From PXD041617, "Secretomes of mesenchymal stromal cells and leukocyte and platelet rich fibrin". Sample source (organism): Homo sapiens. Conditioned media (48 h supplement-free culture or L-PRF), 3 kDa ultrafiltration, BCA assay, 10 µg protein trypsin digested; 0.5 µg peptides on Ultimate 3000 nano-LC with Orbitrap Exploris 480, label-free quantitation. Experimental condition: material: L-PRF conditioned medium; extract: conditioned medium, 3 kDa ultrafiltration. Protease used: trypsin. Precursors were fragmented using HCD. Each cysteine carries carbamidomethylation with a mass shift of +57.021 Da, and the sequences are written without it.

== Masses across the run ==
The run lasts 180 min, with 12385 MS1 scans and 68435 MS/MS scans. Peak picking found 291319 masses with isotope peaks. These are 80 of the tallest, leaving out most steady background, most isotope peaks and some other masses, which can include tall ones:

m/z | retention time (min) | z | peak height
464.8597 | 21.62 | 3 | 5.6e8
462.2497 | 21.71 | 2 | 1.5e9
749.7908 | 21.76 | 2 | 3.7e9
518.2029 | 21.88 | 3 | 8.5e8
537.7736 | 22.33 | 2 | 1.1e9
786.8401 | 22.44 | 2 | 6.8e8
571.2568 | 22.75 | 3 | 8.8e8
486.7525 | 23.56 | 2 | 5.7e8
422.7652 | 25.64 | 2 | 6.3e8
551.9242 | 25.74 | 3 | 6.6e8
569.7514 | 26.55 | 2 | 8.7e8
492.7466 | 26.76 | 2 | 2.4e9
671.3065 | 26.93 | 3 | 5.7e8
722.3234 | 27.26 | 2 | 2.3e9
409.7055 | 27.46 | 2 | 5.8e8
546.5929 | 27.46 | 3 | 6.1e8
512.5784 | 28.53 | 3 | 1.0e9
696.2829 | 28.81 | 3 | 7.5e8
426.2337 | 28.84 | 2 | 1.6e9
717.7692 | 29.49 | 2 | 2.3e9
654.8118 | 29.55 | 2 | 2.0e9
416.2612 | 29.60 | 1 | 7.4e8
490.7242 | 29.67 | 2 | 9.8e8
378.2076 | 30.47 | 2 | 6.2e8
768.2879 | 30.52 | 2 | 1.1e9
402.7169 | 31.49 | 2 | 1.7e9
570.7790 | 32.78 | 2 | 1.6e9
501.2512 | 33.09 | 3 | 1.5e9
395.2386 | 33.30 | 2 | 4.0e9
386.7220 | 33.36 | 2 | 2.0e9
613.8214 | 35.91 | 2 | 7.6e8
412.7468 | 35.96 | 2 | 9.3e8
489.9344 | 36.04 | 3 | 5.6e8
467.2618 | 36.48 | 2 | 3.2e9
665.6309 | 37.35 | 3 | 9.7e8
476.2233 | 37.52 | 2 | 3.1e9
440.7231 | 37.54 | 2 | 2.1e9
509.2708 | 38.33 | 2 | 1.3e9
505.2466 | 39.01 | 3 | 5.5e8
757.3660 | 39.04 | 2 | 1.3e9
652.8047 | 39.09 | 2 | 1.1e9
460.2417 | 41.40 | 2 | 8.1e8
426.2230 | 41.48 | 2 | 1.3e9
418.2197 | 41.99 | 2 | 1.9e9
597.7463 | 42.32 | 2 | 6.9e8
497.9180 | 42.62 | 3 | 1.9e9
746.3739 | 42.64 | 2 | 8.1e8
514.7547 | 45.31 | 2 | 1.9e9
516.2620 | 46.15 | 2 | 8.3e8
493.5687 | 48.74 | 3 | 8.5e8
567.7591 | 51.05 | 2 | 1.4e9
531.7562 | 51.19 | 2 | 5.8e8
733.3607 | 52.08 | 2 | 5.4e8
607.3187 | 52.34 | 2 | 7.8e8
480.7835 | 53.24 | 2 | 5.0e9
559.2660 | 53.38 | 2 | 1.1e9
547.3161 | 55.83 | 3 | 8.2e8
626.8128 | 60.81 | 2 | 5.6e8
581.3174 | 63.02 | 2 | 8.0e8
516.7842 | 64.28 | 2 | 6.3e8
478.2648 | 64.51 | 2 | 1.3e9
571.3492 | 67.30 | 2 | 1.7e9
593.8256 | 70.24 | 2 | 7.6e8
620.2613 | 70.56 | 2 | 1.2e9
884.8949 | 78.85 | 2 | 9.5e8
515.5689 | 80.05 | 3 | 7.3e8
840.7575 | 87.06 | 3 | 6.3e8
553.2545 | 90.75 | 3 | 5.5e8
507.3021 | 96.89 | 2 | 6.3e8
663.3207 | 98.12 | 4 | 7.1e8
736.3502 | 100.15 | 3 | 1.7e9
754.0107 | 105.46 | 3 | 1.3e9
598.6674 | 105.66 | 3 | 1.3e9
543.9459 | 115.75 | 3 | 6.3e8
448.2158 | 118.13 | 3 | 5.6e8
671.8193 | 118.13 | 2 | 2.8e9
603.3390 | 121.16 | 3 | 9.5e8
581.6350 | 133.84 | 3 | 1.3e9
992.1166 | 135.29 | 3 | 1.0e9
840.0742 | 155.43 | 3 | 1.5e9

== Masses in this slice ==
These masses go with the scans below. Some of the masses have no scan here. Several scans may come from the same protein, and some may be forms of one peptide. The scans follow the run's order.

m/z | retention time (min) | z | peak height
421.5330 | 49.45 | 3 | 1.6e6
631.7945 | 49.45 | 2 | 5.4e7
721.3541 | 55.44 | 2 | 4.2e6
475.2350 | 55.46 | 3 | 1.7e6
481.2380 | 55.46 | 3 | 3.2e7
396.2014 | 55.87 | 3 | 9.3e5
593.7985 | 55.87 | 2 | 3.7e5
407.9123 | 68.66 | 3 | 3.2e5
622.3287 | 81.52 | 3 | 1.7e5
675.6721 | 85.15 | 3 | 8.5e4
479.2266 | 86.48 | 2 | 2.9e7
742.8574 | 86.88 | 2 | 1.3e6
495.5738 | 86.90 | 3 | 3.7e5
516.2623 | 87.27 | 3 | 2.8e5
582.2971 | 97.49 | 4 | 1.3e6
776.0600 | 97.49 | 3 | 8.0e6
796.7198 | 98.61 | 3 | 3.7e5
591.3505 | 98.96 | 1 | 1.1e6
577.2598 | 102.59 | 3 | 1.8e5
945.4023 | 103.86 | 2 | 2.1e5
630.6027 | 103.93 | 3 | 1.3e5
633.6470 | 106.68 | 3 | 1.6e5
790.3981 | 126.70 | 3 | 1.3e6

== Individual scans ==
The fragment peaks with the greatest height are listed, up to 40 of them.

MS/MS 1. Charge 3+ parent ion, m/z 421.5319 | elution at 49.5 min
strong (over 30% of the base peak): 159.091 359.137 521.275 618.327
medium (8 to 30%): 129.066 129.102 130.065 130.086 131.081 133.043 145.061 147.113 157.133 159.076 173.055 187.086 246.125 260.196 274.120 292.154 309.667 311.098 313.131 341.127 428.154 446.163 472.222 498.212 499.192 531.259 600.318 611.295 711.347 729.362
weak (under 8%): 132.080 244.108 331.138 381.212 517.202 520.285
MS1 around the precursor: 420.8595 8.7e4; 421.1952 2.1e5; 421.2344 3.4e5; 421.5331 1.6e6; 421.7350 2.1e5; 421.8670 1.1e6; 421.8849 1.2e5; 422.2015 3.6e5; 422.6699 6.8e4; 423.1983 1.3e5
Interpreted peaks: 147.11 y1 | 260.20 y2 | 521.28 y4 | 618.33 y5 | 309.67 y5^2+ | 173.06 b2 | 359.14 b3 | 446.16 b4 | 517.20 b5 | 129.10 y1-H2O | 130.09 y1-NH3 | 600.32 y5-H2O | 729.36 y6-NH3 | 341.13 b3-H2O | 428.15 b4-H2O | 499.19 b5-H2O | 145.06 a2 | 331.14 a3 | 131.08 int SA-CO | 159.08 int SA | 244.11 int GW | 246.13 int WS-CO | 274.12 int WS | 472.22 int PTCI | 133.04 imm(C(cam)) | 159.09 imm(W)
Peptide: DGWSAQPTCIK - very strong, 99%
From: Complement factor H (CFH, P08603)

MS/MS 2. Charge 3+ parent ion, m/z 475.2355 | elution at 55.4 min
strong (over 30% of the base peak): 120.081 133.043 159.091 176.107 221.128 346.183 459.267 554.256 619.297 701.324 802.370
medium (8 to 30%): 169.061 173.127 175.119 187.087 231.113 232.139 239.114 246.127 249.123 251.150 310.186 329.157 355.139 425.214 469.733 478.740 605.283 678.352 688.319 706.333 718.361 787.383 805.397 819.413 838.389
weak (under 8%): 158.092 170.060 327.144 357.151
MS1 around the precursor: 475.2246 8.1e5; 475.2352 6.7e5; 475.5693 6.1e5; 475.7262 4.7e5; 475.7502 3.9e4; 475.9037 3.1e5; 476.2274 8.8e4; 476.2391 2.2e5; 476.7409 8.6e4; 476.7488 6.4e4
Interpreted peaks: 175.12 y1 | 232.14 y2 | 346.18 y3 | 459.27 y4 | 619.30 y5 | 718.36 y6 | 819.41 y7 | 478.74 y8^2+ | 169.06 b2 | 355.14 b3 | 605.28 b5 | 706.33 b6 | 805.40 b7 | 158.09 y1-NH3 | 329.16 y3-NH3 | 469.73 y8-H2O^2+ | 688.32 b6-H2O | 787.38 b7-H2O | 327.14 a3 | 239.11 int HT | 251.15 int IH | 133.04 imm(C(cam)) | 159.09 imm(W)
Peptide: [Glu->pyro-Glu]-EGWIHTVCINGR - moderate, 65%; none of these - very weak, 35%
From: Complement factor H (CFH, P08603), if the peptide is right

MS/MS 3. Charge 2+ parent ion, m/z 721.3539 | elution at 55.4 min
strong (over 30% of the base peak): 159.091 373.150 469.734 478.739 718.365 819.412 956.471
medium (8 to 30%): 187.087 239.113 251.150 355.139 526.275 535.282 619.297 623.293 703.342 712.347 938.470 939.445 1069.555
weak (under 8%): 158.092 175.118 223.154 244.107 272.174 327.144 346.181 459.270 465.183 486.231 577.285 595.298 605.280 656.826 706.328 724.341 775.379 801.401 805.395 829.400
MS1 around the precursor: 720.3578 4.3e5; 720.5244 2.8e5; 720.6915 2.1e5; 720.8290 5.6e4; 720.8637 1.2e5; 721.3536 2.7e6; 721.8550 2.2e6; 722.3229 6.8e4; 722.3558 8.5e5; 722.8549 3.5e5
Interpreted peaks: 175.12 y1 | 346.18 y3 | 459.27 y4 | 619.30 y5 | 718.37 y6 | 819.41 y7 | 956.47 y8 | 478.74 y8^2+ | 1069.56 y9 | 535.28 y9^2+ | 656.83 y11^2+ | 373.15 b3 | 486.23 b4 | 623.29 b5 | 724.34 b6 | 158.09 y1-NH3 | 801.40 y7-H2O | 939.45 y8-NH3 | 469.73 y8-H2O^2+ | 526.28 y9-H2O^2+ | 355.14 b3-H2O | 605.28 b5-H2O | 706.33 b6-H2O | 805.40 b7-H2O | 595.30 a5 | 712.35 prec-H2O^2+ | 223.15 int IH-CO | 239.11 int HT | 244.11 int GW | 251.15 int IH | 159.09 imm(W)
Peptide: EGWIHTVCINGR - very strong, 99%
From: Complement factor H (CFH, P08603)

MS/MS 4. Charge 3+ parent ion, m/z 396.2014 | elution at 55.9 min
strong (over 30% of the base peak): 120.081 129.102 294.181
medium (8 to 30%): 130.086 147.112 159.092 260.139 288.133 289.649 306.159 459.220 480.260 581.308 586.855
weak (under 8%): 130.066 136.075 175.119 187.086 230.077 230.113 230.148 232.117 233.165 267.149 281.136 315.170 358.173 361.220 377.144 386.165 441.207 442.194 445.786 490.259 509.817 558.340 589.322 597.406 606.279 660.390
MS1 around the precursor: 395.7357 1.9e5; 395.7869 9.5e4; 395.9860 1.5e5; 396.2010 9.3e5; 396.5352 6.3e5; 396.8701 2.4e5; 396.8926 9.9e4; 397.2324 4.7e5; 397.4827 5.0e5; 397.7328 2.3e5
Interpreted peaks: 147.11 y1 | 294.18 y2 | 480.26 y3 | 581.31 y4 | 230.15 b2 | 459.22 b4 | 230.11 b4^2+ | 129.10 y1-H2O | 130.09 y1-NH3 | 441.21 b4-H2O | 442.19 b4-NH3 | 230.08 int ND | 260.14 int TW-CO | 288.13 int TW | 358.17 int KND | 377.14 int NDF | 120.08 imm(F) | 159.09 imm(W)
Peptide: TKNDFTWFK - very strong, 99%
From: Complement factor H (CFH, P08603)

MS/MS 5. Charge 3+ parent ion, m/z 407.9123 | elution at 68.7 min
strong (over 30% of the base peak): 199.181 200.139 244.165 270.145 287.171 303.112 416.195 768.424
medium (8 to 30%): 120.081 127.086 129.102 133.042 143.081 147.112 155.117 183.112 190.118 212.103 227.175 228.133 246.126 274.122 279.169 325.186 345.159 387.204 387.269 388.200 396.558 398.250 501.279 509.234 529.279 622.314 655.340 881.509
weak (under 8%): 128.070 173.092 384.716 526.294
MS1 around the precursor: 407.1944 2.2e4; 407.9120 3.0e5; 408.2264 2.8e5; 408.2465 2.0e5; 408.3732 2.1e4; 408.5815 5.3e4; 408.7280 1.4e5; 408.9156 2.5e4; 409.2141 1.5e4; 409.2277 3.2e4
Interpreted peaks: 147.11 y1 | 526.29 y4 | 655.34 y5 | 768.42 y6 | 384.72 y6^2+ | 881.51 y7 | 228.13 b2 | 129.10 y1-H2O | 200.14 a2 | 509.23 int LEEH
Peptide: NLIILEEHLK - very strong, 99%
From: Complement factor H (CFH, P08603)

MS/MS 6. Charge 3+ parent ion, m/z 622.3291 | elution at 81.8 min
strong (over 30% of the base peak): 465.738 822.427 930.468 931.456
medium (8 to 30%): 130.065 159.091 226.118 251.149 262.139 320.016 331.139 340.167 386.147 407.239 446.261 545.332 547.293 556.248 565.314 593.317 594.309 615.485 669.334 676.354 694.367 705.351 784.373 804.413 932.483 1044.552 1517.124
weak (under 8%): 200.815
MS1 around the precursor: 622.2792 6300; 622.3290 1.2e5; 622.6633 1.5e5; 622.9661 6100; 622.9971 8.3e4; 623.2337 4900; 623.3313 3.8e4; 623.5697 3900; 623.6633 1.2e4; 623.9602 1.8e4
Interpreted peaks: 262.14 y2 | 446.26 y4 | 545.33 y5 | 705.35 y6 | 930.47 y8 | 465.74 y8^2+ | 251.15 b2 | 407.24 b4 | 593.32 b5 | 694.37 b6 | 822.43 b7 | 676.35 b6-H2O | 804.41 b7-H2O | 226.12 int PQ | 386.15 int PQC | 669.33 int PQCVAI | 159.09 imm(W)
Peptide: IHGVWTQLPQCVAIDK - very strong, 99%
From: Complement factor H (CFH, P08603)

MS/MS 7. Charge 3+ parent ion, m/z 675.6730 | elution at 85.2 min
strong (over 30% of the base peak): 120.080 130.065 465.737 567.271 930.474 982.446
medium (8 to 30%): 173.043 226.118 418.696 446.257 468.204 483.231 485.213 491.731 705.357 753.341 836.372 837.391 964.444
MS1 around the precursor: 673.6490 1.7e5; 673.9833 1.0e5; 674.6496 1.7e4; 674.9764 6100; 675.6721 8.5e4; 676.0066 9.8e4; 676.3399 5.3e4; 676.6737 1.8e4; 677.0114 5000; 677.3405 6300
Compared with scan 6, the neutral mass is about 160.03 Da heavier. Shared peaks include that scan's y4, y6, y8 and y8^2+. Shifted by that mass: scan 6's b4 to 567.27 (b5 here), b5 to 753.34 (b6 here), b7 to 982.45 (b8 here).
Interpreted peaks: 446.26 y4 | 705.36 y6 | 930.47 y8 | 465.74 y8^2+ | 468.20 b4 | 567.27 b5 | 753.34 b6 | 982.45 b8 | 491.73 b8^2+ | 836.37 b7-H2O | 418.70 b7-H2O^2+ | 964.44 b8-H2O | 226.12 int PQ | 485.21 int PQCV
Peptide: CIHGVWTQLPQCVAIDK - strong, 90%
From: Complement factor H (CFH, P08603)

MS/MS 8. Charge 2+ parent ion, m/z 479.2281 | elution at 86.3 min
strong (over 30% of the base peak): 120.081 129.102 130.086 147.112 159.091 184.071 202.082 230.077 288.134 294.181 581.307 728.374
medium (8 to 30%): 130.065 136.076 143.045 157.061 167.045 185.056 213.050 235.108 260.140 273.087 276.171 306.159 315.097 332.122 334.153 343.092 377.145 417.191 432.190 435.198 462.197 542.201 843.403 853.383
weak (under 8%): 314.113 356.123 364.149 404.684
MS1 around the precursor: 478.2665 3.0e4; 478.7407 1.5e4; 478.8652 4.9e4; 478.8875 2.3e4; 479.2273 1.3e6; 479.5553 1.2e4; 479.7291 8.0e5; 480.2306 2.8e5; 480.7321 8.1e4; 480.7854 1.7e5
Against scan 4, this peptide measures about 229.14 Da lighter. Recurring here: that scan's y1, y2 and y4. Moved by the same mass: scan 4's b4 to 230.08 (b2 here).
Interpreted peaks: 147.11 y1 | 294.18 y2 | 581.31 y4 | 728.37 y5 | 843.40 y6 | 230.08 b2 | 377.15 b3 | 129.10 y1-H2O | 130.09 y1-NH3 | 276.17 y2-H2O | 213.05 b2-NH3 | 202.08 a2 | 260.14 int TW-CO | 288.13 int TW | 306.16 int WF-CO | 334.15 int WF | 364.15 int DFT | 417.19 int FTW-H2O | 435.20 int FTW | 120.08 imm(F) | 159.09 imm(W)
Peptide: NDFTWFK - very strong, 99%
From: Complement factor H (CFH, P08603)

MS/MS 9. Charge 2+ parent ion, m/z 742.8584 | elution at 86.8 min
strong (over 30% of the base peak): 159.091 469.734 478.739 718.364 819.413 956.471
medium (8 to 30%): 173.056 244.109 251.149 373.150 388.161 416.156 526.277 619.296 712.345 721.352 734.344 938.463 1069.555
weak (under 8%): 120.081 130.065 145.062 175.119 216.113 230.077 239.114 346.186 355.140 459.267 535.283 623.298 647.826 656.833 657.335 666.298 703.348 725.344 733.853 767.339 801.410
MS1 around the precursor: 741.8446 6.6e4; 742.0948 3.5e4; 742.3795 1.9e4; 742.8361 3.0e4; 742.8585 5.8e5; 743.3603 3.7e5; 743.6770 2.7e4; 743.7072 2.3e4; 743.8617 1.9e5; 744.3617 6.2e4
Relative to scan 3, the neutral mass is about 43.01 Da heavier. The peaks in common include that scan's y5, y6, y7, y8, y8^2+, y9, y9^2+ and y11^2+. Shifted by that mass: that scan's b3 to 416.16, b5 to 666.30, b6 to 767.34.
Interpreted peaks: 175.12 y1 | 346.19 y3 | 459.27 y4 | 619.30 y5 | 718.36 y6 | 819.41 y7 | 956.47 y8 | 478.74 y8^2+ | 1069.56 y9 | 535.28 y9^2+ | 656.83 y11^2+ | 173.06 b1 | 230.08 b2 | 416.16 b3 | 666.30 b5 | 767.34 b6 | 801.41 y7-H2O | 938.46 y8-H2O | 469.73 y8-H2O^2+ | 526.28 y9-H2O^2+ | 647.83 y11-H2O^2+ | 145.06 a1 | 388.16 a3 | 733.85 prec-H2O^2+ | 734.34 prec-NH3^2+ | 216.11 int GW-CO | 239.11 int HT | 244.11 int GW | 251.15 int IH | 159.09 imm(W) | 657.34 y11^2+ isotope
Peptide: [Carbamyl]-EGWIHTVCINGR - strong, 90%
From: Complement factor H (CFH, P08603)

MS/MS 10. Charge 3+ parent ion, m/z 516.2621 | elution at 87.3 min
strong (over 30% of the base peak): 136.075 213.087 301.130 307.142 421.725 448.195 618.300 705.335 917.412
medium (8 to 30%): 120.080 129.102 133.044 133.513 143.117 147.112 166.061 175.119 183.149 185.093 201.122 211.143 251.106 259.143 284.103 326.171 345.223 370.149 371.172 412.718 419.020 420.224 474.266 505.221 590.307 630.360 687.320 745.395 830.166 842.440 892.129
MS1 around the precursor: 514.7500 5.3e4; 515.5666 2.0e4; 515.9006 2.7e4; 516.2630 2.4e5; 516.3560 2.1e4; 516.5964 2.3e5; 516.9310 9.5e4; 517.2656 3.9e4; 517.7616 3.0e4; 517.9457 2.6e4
Interpreted peaks: 147.11 y1 | 307.14 y2 | 420.22 y3 | 259.14 y4^2+ | 630.36 y5 | 745.40 y6 | 842.44 y7 | 421.73 y7^2+ | 301.13 b2 | 448.20 b3 | 505.22 b4 | 618.30 b5 | 705.34 b6 | 917.41 b8 | 129.10 y1-H2O | 412.72 y7-H2O^2+ | 687.32 b6-H2O | 590.31 a5 | 183.15 int LP-CO | 185.09 int SP | 201.12 int LS | 211.14 int LP | 213.09 int PD | 326.17 int PDL | 371.17 int PIC | 120.08 imm(F) | 133.04 imm(C(cam)) | 136.08 imm(Y)
Peptide: YHFGLSPDLPICK - very strong, 99%
From: Complement factor H (CFH, P08603)

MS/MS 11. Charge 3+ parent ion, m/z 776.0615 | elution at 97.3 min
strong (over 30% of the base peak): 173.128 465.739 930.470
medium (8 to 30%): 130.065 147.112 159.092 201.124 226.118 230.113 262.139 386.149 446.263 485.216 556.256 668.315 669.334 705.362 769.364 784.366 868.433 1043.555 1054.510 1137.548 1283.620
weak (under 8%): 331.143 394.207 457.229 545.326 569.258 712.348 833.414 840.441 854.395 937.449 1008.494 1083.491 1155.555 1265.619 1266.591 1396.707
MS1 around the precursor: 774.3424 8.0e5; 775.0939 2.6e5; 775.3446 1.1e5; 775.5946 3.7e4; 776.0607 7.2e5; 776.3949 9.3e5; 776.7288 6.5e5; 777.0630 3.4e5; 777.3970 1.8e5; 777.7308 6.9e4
Compared with scan 7, the neutral mass is about 301.17 Da heavier. Shared peaks include that scan's y4, y6, y8 and y8^2+. Shifted by that mass: scan 7's b4 to 769.36 (b7 here), b5 to 868.43 (b8 here), b6 to 1054.51 (b9 here), b8 to 1283.62 (b11 here).
Interpreted peaks: 147.11 y1 | 262.14 y2 | 446.26 y4 | 545.33 y5 | 705.36 y6 | 833.41 y7 | 930.47 y8 | 465.74 y8^2+ | 1043.56 y9 | 201.12 b2 | 712.35 b6 | 769.36 b7 | 868.43 b8 | 1054.51 b9 | 1155.56 b10 | 1283.62 b11 | 1396.71 b12 | 457.23 y8-NH3^2+ | 1137.55 b10-H2O | 1265.62 b11-H2O | 1266.59 b11-NH3 | 173.13 a2 | 840.44 a8 | 226.12 int PQ | 230.11 int TQ | 331.14 int CVA | 386.15 int PQC | 485.22 int PQCV | 556.26 int PQCVA | 669.33 int PQCVAI | 159.09 imm(W)
Peptide: SITCIHGVWTQLPQCVAIDK - very strong, 99%
From: Complement factor H (CFH, P08603)

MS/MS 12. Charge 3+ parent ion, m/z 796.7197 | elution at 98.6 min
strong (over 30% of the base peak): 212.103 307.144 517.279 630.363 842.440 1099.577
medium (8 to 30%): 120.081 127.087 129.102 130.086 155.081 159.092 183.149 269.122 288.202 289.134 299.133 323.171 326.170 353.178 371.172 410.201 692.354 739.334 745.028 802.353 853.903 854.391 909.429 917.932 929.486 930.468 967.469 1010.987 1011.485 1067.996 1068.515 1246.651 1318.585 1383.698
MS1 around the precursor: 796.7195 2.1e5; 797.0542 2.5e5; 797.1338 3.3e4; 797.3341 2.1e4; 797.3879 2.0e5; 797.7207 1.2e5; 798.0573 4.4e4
Relative to scan 10, this peptide measures about 841.37 Da heavier. Recurring here: that scan's y2, y5 and y7.
Interpreted peaks: 307.14 y2 | 517.28 y4 | 630.36 y5 | 842.44 y7 | 929.49 y8 | 1099.58 y10 | 1246.65 y11 | 1383.70 y12 | 692.35 y12^2+ | 853.90 y14^2+ | 917.93 y15^2+ | 967.47 y16^2+ | 1010.99 y17^2+ | 1068.00 y18^2+ | 130.09 y1-NH3 | 289.13 y2-H2O | 909.43 y15-NH3^2+ | 129.10 a2 | 127.09 int GP-CO | 155.08 int GP | 212.10 int PN | 269.12 int GPN | 299.13 int PNS | 326.17 int PDL | 371.17 int PIC | 120.08 imm(F) | 1011.49 y17^2+ isotope
Peptide: VGPNSVQCYHFGLSPDLPICK - very strong, 99%
From: Complement factor H (CFH, P08603)

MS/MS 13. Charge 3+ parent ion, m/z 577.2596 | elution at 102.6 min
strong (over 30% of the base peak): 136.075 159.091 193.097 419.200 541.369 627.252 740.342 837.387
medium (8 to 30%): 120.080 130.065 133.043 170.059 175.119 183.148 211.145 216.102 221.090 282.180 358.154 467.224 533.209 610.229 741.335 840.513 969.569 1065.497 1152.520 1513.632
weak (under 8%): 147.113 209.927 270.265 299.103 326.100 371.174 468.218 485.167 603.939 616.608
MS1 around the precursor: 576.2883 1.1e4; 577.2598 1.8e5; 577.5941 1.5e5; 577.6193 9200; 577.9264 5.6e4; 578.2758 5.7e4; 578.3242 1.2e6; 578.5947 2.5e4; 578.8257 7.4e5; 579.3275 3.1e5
Interpreted peaks: 175.12 y1 | 467.22 y3 | 627.25 y4 | 740.34 y5 | 837.39 y6 | 419.20 y6^2+ | 1065.50 y8 | 1152.52 y9 | 221.09 b2 | 610.23 y4-NH3 | 193.10 a2 | 183.15 int LP-CO | 211.15 int LP | 371.17 int PIC | 133.04 imm(C(cam)) | 136.08 imm(Y) | 159.09 imm(W)
Peptide: GYNGWSDLPICYER - very strong, 99%
From: Complement factor H (CFH, P08603)

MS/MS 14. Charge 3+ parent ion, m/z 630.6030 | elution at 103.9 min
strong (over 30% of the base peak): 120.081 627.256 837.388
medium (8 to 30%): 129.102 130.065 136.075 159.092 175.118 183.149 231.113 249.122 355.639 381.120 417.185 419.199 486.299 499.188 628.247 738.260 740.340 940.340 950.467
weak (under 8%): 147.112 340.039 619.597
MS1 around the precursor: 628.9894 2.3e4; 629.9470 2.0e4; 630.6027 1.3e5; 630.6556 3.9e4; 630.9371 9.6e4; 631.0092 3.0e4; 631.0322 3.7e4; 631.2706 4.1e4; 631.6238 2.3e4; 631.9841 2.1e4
Relative to scan 13, this peptide measures about 160.03 Da heavier. Shared peaks include that scan's y1, y4, y5, y6 and y6^2+. Moved by the same mass: scan 13's b2 to 381.12 (b3 here).
Interpreted peaks: 175.12 y1 | 627.26 y4 | 740.34 y5 | 837.39 y6 | 419.20 y6^2+ | 950.47 y7 | 381.12 b3 | 738.26 b6 | 940.34 b8 | 136.08 imm(Y) | 159.09 imm(W)
Peptide: CGYNGWSDLPICYER - very strong, 99%
From: Complement factor H (CFH, P08603)

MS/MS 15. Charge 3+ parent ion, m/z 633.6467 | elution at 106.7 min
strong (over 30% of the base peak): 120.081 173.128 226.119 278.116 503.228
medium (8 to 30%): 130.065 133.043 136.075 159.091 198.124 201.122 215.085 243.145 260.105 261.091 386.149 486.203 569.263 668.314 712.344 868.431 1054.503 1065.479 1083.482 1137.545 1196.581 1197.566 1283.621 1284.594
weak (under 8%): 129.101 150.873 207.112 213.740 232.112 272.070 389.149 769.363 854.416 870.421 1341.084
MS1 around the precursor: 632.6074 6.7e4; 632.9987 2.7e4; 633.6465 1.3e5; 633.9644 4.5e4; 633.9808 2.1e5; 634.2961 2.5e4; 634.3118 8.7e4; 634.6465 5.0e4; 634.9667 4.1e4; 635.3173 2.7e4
Compared with scan 11, the neutral mass is about 427.24 Da lighter. Shared peaks include that scan's b2, b6, b7, b8, b9 and b11. Shifted by that mass: scan 11's y6 to 278.12 (y2 here), y8 to 503.23 (y4 here).
Interpreted peaks: 278.12 y2 | 503.23 y4 | 201.12 b2 | 712.34 b6 | 769.36 b7 | 868.43 b8 | 1054.50 b9 | 1283.62 b11 | 260.11 y2-H2O | 389.15 y3-NH3 | 486.20 y4-NH3 | 1137.55 b10-H2O | 173.13 a2 | 198.12 int PQ-CO | 226.12 int PQ | 386.15 int PQC | 133.04 imm(C(cam)) | 159.09 imm(W)
Peptide: SITCIHGVWTQLPQCV - very strong, 99%
From: Complement factor H (CFH, P08603)

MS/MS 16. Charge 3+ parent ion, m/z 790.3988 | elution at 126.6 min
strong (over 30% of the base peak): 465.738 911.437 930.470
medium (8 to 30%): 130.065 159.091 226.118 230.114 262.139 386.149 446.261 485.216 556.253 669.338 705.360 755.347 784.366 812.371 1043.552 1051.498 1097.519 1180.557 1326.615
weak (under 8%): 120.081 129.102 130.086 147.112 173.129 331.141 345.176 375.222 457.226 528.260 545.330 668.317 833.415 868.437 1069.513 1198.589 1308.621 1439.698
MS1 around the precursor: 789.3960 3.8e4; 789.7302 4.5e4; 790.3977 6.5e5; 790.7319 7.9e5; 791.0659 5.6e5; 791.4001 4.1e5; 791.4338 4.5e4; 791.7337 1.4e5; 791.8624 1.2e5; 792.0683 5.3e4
Relative to scan 11, this peptide measures about 43.01 Da heavier. Shared peaks include scan 11's y2, y4, y5, y6, y7, y8, y8^2+ and y9. Moved by the same mass: that scan's b6 to 755.35, b7 to 812.37, b8 to 911.44, b9 to 1097.52, b11 to 1326.62.
Interpreted peaks: 147.11 y1 | 262.14 y2 | 375.22 y3 | 446.26 y4 | 545.33 y5 | 705.36 y6 | 833.42 y7 | 930.47 y8 | 465.74 y8^2+ | 1043.55 y9 | 345.18 b3 | 755.35 b6 | 812.37 b7 | 911.44 b8 | 1097.52 b9 | 1326.62 b11 | 1439.70 b12 | 129.10 y1-H2O | 130.09 y1-NH3 | 457.23 y8-NH3^2+ | 226.12 b2-H2O | 1180.56 b10-H2O | 1308.62 b11-H2O | 230.11 int TQ | 331.14 int CVA | 386.15 int PQC | 485.22 int PQCV | 556.25 int PQCVA | 669.34 int PQCVAI | 159.09 imm(W)
Peptide: [Carbamyl]-SITCIHGVWTQLPQCVAIDK - strong, 90%
From: Complement factor H (CFH, P08603)

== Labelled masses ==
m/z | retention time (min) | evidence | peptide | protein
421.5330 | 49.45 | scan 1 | DGWSAQPTCIK | CFH
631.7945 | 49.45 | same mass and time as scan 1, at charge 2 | DGWSAQPTCIK | CFH
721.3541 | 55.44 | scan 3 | EGWIHTVCINGR | CFH
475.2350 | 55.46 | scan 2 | [Glu->pyro-Glu]-EGWIHTVCINGR (uncertain) | CFH, if the peptide is right
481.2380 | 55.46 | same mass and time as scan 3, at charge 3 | EGWIHTVCINGR | CFH
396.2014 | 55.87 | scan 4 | TKNDFTWFK | CFH
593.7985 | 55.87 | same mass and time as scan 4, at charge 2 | TKNDFTWFK | CFH
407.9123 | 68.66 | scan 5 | NLIILEEHLK | CFH
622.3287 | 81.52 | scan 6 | IHGVWTQLPQCVAIDK | CFH
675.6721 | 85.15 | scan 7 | CIHGVWTQLPQCVAIDK | CFH
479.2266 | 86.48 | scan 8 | NDFTWFK | CFH
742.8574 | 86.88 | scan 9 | [Carbamyl]-EGWIHTVCINGR | CFH
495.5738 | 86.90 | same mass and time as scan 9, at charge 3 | [Carbamyl]-EGWIHTVCINGR | CFH
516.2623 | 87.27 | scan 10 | YHFGLSPDLPICK | CFH
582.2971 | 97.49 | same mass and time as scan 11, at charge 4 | SITCIHGVWTQLPQCVAIDK | CFH
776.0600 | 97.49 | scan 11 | SITCIHGVWTQLPQCVAIDK | CFH
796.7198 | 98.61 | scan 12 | VGPNSVQCYHFGLSPDLPICK | CFH
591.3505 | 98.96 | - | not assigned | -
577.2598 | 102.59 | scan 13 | GYNGWSDLPICYER | CFH
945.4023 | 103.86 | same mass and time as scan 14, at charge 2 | CGYNGWSDLPICYER | CFH
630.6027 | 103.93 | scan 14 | CGYNGWSDLPICYER | CFH
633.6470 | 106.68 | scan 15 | SITCIHGVWTQLPQCV | CFH
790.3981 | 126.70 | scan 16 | [Carbamyl]-SITCIHGVWTQLPQCVAIDK | CFH

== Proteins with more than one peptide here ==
- Scans 1, 3, 4, 5, 6, 7, 8, 9, 10, 11, 12, 13, 14, 15 and 16: 13 peptides of Complement factor H (CFH, P08603). These scans cover residues 497-507, 519-527, 553-567, 604-624, 730-749, 757-766 and 785-796 of its 1231 residues. Scan 2 may belong here too.